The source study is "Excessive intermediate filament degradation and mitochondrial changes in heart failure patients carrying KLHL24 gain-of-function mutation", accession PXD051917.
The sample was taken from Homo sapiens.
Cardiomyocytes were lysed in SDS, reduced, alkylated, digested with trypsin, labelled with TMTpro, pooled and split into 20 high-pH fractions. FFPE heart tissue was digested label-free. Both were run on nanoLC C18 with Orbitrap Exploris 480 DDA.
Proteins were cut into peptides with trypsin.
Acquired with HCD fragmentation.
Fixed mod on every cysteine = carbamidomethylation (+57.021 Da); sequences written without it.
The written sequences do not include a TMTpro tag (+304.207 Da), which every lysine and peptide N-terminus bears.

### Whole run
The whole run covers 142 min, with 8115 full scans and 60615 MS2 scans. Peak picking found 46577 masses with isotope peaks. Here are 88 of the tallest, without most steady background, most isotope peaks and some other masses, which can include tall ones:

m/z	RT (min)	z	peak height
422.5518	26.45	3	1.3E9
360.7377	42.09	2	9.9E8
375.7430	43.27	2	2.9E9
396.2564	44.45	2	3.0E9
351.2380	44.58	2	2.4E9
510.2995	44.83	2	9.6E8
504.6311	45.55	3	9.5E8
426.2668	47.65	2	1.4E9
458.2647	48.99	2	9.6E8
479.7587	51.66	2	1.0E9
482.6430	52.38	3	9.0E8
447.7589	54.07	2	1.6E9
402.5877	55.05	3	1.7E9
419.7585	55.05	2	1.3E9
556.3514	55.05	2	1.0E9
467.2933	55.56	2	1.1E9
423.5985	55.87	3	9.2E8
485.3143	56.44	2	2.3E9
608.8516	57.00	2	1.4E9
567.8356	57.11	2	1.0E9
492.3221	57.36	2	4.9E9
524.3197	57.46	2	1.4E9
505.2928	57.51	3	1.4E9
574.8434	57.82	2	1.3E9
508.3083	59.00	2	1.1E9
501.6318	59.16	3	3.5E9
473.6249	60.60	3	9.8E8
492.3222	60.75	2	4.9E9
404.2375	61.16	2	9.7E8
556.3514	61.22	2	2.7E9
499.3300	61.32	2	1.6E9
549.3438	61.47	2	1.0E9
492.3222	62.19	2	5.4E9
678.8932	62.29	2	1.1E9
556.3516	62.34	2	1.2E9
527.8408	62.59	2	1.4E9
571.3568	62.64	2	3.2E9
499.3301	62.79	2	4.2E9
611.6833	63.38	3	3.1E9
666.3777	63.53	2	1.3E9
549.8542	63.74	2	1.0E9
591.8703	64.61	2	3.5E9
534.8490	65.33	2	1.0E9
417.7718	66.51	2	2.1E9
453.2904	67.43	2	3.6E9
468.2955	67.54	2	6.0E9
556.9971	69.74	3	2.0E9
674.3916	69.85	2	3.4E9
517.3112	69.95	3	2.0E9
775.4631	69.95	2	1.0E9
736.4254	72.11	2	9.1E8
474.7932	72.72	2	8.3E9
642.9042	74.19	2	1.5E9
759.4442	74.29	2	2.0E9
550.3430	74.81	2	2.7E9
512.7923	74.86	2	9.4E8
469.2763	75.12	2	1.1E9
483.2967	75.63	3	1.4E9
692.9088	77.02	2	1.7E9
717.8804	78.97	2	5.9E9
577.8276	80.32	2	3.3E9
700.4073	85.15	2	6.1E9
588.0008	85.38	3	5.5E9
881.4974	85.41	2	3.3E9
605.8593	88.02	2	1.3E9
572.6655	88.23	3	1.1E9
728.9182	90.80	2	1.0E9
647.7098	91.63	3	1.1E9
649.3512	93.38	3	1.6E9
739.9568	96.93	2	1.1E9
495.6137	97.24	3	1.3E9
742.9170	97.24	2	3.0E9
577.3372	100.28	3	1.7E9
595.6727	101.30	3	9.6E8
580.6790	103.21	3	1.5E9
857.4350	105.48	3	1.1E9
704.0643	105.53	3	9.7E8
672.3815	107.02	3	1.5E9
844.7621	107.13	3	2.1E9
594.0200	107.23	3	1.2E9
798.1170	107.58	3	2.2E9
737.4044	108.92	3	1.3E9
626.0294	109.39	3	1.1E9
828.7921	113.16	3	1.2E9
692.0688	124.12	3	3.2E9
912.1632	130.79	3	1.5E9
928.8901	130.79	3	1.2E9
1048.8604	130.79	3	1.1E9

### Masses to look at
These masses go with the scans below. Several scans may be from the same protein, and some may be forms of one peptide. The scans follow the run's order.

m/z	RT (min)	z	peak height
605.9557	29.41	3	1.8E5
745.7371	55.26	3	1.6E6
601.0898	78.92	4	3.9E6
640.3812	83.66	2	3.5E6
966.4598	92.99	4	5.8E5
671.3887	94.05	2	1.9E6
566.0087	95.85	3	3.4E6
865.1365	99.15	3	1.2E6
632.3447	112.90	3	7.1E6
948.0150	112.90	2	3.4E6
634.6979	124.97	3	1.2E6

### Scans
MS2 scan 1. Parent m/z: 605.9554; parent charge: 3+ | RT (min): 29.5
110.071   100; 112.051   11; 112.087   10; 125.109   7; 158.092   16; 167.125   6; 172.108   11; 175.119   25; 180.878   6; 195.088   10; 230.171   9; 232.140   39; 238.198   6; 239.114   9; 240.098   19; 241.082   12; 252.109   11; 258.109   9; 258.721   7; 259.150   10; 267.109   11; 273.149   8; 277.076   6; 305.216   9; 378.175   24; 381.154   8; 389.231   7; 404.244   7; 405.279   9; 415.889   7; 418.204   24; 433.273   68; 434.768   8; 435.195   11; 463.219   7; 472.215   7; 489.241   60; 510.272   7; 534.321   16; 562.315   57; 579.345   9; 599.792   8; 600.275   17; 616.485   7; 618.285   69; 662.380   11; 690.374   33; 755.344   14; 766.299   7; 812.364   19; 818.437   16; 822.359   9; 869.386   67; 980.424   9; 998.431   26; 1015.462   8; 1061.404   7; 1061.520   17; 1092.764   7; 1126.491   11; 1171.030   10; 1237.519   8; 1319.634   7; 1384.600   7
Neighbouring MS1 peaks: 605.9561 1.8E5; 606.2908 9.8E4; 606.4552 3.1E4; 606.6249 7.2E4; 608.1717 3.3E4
Identified fragments: 110.07 imm H; 618.29 y6; 433.27 b1; 869.39 y9; 489.24 y5; 562.32 b2; 232.14 y2; 690.37 b3; 998.43 y10; 175.12 y1; 378.18 y7^2; 418.20 y4; 812.36 y8; 240.10 int EQ-H2O; 600.28 p-NH3^3; 1061.52 b7; 534.32 a2; 158.09 y1-NH3; 818.44 b4; 755.34 y7; 662.38 a3; 267.11 int HE; 435.20 y9^2; 1126.49 y11; 252.11 int GGH; 112.09 imm R-NH3; 195.09 int GH; 305.22 tag ion; 258.11 int EQ; 980.42 y10-H2O; 239.11 int HE-CO; 405.28 a1; 381.15 int EGGH; 1237.52 y12-NH3; 599.79 b8^2; 472.22 y5-NH3
Assignment: QEQQEGGHEAGEGR, probability 0.99
Source protein: F-box only protein 31 (FBXO31, Q5XUX0)

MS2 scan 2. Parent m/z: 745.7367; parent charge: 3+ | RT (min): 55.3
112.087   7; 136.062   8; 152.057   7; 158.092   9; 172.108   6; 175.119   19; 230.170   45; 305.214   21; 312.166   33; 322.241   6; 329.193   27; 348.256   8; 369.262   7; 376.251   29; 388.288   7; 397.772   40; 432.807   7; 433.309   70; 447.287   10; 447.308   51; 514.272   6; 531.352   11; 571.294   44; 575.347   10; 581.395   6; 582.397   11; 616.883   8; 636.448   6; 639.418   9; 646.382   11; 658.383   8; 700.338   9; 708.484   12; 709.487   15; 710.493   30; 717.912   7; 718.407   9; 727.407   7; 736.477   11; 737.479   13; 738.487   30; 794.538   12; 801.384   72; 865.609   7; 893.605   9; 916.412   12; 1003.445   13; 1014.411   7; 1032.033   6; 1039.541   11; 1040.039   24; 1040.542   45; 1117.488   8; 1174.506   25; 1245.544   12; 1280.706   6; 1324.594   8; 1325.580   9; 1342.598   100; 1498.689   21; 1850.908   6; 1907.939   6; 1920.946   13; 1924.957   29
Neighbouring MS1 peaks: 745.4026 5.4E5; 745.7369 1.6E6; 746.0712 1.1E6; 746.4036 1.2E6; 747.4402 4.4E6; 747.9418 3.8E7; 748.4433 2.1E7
Identified fragments: 1342.60 y14; 801.38 y8; 447.31 b3^2; 571.29 y6; 397.77 b2^2; 312.17 y3-NH3; 329.19 y3; 1174.51 y12; 1498.69 y16; 305.21 tag ion; 175.12 y1; 1003.45 y10; 794.54 b2; 1245.54 y13; 916.41 y9; 531.35 b5^2; 1325.58 y14-NH3; 893.61 b3; 718.41 b9^2 13C; 700.34 y7; 158.09 y1-NH3; 616.88 b7^2; 1117.49 y11; 1324.59 y14-H2O; 369.26 b1^2; 717.91 b9^2; 865.61 a3; 112.09 imm R-NH3; 514.27 y5
Assignment: KGVPAGNSDTEGGQPGR, probability 0.99
Source protein: Apoptotic chromatin condensation inducer in the nucleus (ACIN1, Q9UKV3)

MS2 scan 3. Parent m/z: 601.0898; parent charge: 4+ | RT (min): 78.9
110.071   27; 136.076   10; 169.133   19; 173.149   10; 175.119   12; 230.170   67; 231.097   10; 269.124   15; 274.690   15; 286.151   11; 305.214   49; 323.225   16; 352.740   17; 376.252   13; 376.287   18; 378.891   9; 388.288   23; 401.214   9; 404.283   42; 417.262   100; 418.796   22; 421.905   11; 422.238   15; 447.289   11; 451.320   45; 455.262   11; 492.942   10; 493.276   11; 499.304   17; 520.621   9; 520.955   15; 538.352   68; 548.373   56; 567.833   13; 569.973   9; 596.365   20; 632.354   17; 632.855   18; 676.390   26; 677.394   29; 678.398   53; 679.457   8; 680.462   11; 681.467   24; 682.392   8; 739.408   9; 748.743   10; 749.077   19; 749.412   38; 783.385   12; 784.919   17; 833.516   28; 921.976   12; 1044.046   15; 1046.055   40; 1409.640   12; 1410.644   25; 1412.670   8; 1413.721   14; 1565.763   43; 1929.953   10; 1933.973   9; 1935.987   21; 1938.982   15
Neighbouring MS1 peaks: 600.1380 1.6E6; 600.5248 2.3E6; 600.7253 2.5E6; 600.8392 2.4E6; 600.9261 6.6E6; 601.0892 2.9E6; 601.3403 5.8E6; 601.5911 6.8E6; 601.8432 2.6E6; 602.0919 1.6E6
Identified fragments: 417.26 y4^2; 548.37 y2; 305.21 tag ion; 451.32 y1; 1565.76 y10; 404.28 b1; 833.52 y4; 418.80 b2^2; 596.37 b5^2; 376.29 a1; 352.74 y3^2; 784.92 b8^2; 274.69 y2^2; 783.39 y10^2
Assignment: VKPEEMMDERPK, probability 0.99
Source protein: Apoptotic chromatin condensation inducer in the nucleus (ACIN1, Q9UKV3)

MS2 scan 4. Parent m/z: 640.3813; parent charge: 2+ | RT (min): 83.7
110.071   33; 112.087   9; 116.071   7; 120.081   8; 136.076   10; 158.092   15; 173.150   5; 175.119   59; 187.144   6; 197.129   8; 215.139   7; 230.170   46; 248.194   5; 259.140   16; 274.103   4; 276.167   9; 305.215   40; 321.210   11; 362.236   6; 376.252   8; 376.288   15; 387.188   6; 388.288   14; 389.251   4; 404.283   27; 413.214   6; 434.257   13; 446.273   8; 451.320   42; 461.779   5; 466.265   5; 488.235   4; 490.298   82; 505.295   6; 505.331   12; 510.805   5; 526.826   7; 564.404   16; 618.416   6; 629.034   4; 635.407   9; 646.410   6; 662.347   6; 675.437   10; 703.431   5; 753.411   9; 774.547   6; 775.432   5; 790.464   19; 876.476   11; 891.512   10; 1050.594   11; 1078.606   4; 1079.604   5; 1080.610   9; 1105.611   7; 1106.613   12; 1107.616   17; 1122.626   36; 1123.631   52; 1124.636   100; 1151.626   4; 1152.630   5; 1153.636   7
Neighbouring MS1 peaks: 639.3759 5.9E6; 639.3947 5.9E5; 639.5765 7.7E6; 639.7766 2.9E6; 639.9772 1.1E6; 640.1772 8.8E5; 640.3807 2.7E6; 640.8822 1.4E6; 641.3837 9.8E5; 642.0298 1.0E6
Identified fragments: 490.30 y4; 175.12 y1; 305.22 tag ion; 404.28 b1; 790.46 b5; 259.14 y2-NH3; 158.09 y1-NH3; 376.29 a1; 505.33 b2; 876.48 y8; 675.44 b4; 891.51 b6; 112.09 imm R-NH3; 276.17 y2; 662.35 y6; 618.42 b3; 387.19 int TLGD; 775.43 y7; 274.10 int GDT; 389.25 y3
Assignment: VTLGDTLTR, probability 0.99
Source protein: Apoptotic chromatin condensation inducer in the nucleus (ACIN1, Q9UKV3)

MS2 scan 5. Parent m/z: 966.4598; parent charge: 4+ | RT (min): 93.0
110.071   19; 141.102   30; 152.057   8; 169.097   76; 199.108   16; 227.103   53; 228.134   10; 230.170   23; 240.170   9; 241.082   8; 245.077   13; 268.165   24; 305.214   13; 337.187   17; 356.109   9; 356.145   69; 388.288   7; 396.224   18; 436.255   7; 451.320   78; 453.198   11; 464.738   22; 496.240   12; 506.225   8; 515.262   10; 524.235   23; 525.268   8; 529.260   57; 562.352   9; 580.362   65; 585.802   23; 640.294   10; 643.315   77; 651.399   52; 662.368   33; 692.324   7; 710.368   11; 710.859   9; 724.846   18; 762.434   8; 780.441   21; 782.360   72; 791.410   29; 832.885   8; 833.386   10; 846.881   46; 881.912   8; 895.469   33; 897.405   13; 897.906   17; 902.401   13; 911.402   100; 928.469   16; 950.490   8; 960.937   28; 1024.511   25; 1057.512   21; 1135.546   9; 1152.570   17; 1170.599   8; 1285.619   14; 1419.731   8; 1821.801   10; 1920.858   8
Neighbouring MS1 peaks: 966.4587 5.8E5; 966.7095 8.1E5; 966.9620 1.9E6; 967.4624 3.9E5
Identified fragments: 911.40 b12^2; 451.32 y1; 643.32 b8^2; 169.10 int PA; 782.36 b10^2; 356.15 int PEE; 580.36 y2; 529.26 b6^2; 227.10 int PE; 651.40 y3; 846.88 b11^2; 662.37 b3; 895.47 y5; 141.10 int PA-CO; 791.41 b4; 960.94 b13^2; 1024.51 y6; 268.17 int PAV; 585.80 b7^2; 524.24 int PEEPA; 464.74 b5^2; 780.44 y4; 1057.51 b6; 110.07 imm H; 396.22 int PAVQ; 724.85 b9^2; 1152.57 y7; 337.19 int PAPA; 199.11 int PE-CO; 928.47 b5; 1285.62 b8; 245.08 int DE; 305.21 tag ion; 902.40 b12-H2O^2; 453.20 int PEEP; 710.37 y10^2; 640.29 int PAVQED; 1821.80 b12; 228.13 int VQ; 1135.55 y7-NH3; 562.35 y2-H2O; 762.43 y4-H2O; 1419.73 y10; 1170.60 b7; 1920.86 b13; 525.27 int PAVQE; 436.26 int PAPAV
Assignment: ELDEHELDYDEEVPEEPAPAVQEDEAEK, probability 0.99
Source protein: Zinc finger CCCH domain-containing protein 18 (ZC3H18, Q86VM9)

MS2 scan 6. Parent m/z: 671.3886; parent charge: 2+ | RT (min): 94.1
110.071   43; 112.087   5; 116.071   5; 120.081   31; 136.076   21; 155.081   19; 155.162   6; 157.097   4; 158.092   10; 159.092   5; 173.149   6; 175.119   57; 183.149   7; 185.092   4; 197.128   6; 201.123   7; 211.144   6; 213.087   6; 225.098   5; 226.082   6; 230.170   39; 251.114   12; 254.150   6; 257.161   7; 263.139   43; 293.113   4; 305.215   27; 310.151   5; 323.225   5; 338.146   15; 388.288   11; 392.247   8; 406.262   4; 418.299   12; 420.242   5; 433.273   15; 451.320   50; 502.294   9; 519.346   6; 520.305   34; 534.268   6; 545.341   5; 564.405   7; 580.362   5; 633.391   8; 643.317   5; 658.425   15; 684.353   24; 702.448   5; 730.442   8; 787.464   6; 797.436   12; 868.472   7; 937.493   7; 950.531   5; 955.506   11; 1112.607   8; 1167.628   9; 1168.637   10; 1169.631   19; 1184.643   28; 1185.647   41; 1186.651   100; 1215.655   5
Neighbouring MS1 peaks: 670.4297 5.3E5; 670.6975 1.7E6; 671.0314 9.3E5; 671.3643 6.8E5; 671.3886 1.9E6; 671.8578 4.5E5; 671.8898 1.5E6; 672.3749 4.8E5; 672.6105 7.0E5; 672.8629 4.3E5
Identified fragments: 175.12 y1; 305.22 tag ion; 684.35 b3; 136.08 imm Y; 658.43 y6; 797.44 b4; 955.51 b6; 158.09 y1-NH3; 392.25 b1; 868.47 b5; 937.49 b6-H2O; 257.16 y2-NH3; 787.46 y7; 545.34 y5; 112.09 imm R-NH3; 950.53 y8
Assignment: SYEIASLVR, probability 0.99
Source protein: Sphingomyelin phosphodiesterase 4 (SMPD4, Q9NXE4)

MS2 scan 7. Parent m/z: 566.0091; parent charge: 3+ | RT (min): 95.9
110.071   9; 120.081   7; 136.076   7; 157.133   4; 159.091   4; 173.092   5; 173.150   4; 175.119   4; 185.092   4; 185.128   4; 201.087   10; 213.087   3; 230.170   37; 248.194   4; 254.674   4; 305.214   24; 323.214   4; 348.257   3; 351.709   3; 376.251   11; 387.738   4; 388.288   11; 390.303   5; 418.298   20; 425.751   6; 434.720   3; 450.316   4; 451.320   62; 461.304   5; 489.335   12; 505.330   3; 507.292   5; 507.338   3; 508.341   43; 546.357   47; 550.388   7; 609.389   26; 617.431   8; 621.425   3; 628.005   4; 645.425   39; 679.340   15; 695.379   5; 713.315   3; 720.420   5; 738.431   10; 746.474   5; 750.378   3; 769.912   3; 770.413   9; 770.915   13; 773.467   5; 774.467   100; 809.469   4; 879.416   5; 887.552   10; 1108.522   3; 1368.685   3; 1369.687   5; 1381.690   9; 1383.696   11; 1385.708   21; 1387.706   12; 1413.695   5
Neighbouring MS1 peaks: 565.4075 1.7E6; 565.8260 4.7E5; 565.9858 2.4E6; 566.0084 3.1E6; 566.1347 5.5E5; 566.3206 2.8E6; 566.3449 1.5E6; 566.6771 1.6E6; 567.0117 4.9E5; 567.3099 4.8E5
Identified fragments: 774.47 b5; 451.32 y1; 546.36 b3; 508.34 y2; 645.43 b4; 609.39 y3; 305.21 tag ion; 418.30 b1; 489.34 b2; 887.55 b6; 738.43 y4; 201.09 int AE; 617.43 a4; 390.30 a1; 720.42 y4-H2O; 746.47 a5; 173.09 int AE-CO; 809.47 y5; 185.13 int LA; 254.67 y2^2; 157.13 int LA-CO
Assignment: LAGVELAETGK, probability 0.99
Source protein: Protein C3orf33 (C3orf33, Q6P1S2)

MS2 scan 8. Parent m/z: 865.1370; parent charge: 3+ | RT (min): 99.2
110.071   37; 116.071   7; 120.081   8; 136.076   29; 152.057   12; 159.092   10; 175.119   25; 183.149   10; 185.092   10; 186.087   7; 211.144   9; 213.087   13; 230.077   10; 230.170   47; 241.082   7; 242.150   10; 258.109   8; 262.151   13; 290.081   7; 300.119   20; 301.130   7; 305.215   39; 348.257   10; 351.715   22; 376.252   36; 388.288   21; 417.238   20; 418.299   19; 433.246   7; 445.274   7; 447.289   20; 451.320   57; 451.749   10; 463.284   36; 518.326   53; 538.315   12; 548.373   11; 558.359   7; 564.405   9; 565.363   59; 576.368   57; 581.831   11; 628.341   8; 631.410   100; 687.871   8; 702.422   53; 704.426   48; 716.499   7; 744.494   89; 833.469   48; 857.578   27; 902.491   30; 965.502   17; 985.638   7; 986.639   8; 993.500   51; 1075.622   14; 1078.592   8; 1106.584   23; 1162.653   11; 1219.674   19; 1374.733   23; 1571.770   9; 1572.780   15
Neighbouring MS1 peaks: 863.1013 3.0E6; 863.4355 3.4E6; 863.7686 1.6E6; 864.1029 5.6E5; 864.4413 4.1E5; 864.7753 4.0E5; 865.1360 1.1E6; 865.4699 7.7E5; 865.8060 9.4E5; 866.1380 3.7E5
Identified fragments: 565.36 y2; 576.37 b3; 451.32 y1; 702.42 y3; 993.50 b6; 833.47 b5; 704.43 b4; 305.22 tag ion; 110.07 imm H; 376.25 b1; 463.28 b2; 136.08 imm Y; 1374.73 y9; 1106.58 b7; 351.72 y3^2; 300.12 int PDS; 1219.67 b8; 965.50 a6; 1075.62 y6; 213.09 int PD; 538.32 y6^2; 1162.65 y7; 581.83 y7^2; 548.37 a3; 242.15 int IQ; 183.15 int LP-CO; 348.26 a1; 185.09 int SP; 211.14 int LP; 687.87 y9^2; 258.11 int QE; 1078.59 a7; 445.27 b2-H2O; 558.36 b3-H2O; 301.13 int YH; 290.08 int EC; 433.25 y4^2
Assignment: ASIQECILPDSPLYHNK, probability 0.99
Source protein: Sphingomyelin phosphodiesterase 4 (SMPD4, Q9NXE4)

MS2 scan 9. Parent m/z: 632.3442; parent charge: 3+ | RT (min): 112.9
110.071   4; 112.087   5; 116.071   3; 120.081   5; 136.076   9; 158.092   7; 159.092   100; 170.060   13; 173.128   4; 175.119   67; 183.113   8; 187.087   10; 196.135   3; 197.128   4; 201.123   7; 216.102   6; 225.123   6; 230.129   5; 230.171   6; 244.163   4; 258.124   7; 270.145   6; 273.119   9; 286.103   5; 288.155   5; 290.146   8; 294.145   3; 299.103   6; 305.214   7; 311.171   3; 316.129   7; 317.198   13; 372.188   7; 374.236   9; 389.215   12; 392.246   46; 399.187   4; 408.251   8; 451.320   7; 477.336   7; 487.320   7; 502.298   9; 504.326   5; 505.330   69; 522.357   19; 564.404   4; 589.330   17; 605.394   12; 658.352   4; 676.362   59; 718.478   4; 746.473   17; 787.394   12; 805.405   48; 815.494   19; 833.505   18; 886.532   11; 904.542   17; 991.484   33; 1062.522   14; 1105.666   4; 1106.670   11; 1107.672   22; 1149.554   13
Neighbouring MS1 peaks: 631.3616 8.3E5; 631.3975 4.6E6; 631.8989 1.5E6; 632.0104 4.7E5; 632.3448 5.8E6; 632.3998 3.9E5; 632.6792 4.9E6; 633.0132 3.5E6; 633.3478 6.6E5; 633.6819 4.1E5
Identified fragments: 159.09 imm W; 505.33 b2; 175.12 y1; 676.36 y6; 805.41 y7; 392.25 b1; 991.48 y8; 815.49 b5-H2O; 833.51 b5; 904.54 b6; 589.33 y5; 746.47 b4; 1062.52 y9; 1149.55 y10; 605.39 a3; 787.39 y7-H2O; 389.22 y3; 886.53 b6-H2O; 273.12 y2-NH3; 502.30 y4; 290.15 y2; 183.11 int LS-H2O; 477.34 a2; 487.32 b2-H2O; 372.19 y3-NH3; 258.12 int AW; 316.13 int WE; 305.21 tag ion; 201.12 int LS; 158.09 y1-NH3; 270.15 int SSI-H2O; 230.13 int AW-CO; 288.16 int SSI; 112.09 imm R-NH3; 658.35 y6-H2O; 718.48 a4; 173.13 int LS-CO
Assignment: SLQLSAWESSIVDR, probability 0.99
Source protein: MAP7 domain-containing protein 1 (MAP7D1, Q3KQU3)

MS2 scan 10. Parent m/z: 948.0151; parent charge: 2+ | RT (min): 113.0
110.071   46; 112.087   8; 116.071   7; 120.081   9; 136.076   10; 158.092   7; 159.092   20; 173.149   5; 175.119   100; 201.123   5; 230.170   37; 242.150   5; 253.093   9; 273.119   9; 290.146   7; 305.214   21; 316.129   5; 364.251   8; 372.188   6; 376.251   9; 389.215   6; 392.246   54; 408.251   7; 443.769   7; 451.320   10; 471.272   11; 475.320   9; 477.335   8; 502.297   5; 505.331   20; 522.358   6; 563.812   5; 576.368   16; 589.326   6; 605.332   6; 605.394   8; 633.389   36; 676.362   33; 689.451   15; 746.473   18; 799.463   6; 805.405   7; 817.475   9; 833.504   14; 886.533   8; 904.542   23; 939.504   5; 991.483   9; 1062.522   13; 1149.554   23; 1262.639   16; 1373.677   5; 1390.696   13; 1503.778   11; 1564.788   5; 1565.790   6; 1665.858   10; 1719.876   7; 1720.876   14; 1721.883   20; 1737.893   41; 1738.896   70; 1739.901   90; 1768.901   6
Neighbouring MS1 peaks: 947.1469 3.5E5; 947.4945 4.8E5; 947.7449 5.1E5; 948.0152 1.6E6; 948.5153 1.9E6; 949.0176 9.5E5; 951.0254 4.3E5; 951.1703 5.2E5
Same neutral mass as scan 9, in a different charge state and at about the same time. Shared peaks include that scan's y3, y4, y5, y6, y7, y8, y9 and y10.
Identified fragments: 175.12 y1; 392.25 b1; 633.39 b3; 676.36 y6; 1149.55 y10; 904.54 b6; 305.21 tag ion; 159.09 imm W; 505.33 b2; 746.47 b4; 1262.64 y11; 833.50 b5; 1062.52 y9; 1390.70 y12; 1503.78 y13; 991.48 y8; 273.12 y2-NH3; 364.25 a1; 605.39 a3; 886.53 b6-H2O; 112.09 imm R-NH3; 477.34 a2; 158.09 y1-NH3; 290.15 y2; 805.41 y7; 389.22 y3; 589.33 y5; 372.19 y3-NH3; 201.12 int LS; 939.50 p-NH3^2; 242.15 int LQ; 502.30 y4; 1373.68 y12-NH3; 316.13 int WE
Assignment: SLQLSAWESSIVDR, probability 0.99
Source protein: MAP7 domain-containing protein 1 (MAP7D1, Q3KQU3)

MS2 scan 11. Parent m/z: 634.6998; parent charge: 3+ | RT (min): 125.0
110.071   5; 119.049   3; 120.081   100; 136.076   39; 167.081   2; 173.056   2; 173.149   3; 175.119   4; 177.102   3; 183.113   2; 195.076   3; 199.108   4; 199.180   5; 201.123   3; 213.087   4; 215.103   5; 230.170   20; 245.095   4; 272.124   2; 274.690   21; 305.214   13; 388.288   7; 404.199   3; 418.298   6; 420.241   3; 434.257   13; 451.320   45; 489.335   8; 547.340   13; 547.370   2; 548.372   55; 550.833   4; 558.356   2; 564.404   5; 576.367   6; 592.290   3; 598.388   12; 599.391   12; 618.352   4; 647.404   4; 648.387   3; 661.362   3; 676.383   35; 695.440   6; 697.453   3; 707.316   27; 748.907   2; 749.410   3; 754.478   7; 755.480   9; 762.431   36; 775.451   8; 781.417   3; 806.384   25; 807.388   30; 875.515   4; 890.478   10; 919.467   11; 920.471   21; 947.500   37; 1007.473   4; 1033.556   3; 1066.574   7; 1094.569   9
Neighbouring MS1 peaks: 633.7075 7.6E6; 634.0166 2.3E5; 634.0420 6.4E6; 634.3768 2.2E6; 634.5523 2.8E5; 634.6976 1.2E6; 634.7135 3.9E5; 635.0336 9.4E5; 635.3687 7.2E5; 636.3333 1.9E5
Identified fragments: 120.08 imm F; 548.37 y2; 451.32 y1; 947.50 b6; 676.38 b3; 274.69 y2^2; 434.26 b1; 547.34 b2; 305.21 tag ion; 890.48 b5; 1094.57 b7; 775.45 b4; 1066.57 a7; 695.44 y3; 215.10 int VD; 648.39 a3; 173.06 int DG; 272.12 int VDG
Assignment: EIEVDGFLFPK, probability 0.99
Source protein: Sterol 26-hydroxylase, mitochondrial (CYP27A1, Q02318)

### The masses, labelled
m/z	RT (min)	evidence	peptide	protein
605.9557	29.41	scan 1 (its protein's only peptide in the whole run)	QEQQEGGHEAGEGR	FBXO31 (rests on one peptide)
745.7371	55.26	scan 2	KGVPAGNSDTEGGQPGR	ACIN1
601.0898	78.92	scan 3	VKPEEMMDERPK	ACIN1
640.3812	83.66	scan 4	VTLGDTLTR	ACIN1
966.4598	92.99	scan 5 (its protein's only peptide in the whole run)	ELDEHELDYDEEVPEEPAPAVQEDEAEK	ZC3H18 (rests on one peptide)
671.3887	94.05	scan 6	SYEIASLVR	SMPD4
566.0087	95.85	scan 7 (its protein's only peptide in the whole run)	LAGVELAETGK	C3orf33 (rests on one peptide)
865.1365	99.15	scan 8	ASIQECILPDSPLYHNK	SMPD4
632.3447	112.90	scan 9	SLQLSAWESSIVDR	MAP7D1
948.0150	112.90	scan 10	SLQLSAWESSIVDR	MAP7D1
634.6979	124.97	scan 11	EIEVDGFLFPK	CYP27A1

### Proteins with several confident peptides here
- Scans 2, 3 and 4: 3 peptides of Apoptotic chromatin condensation inducer in the nucleus (ACIN1, Q9UKV3). These scans cover residues 314-325, 831-847 and 971-979 of its 1341 residues.
- Scans 6 and 8: 2 peptides of Sphingomyelin phosphodiesterase 4 (SMPD4, Q9NXE4). These scans cover residues 159-175 and 737-745 of its 866 residues.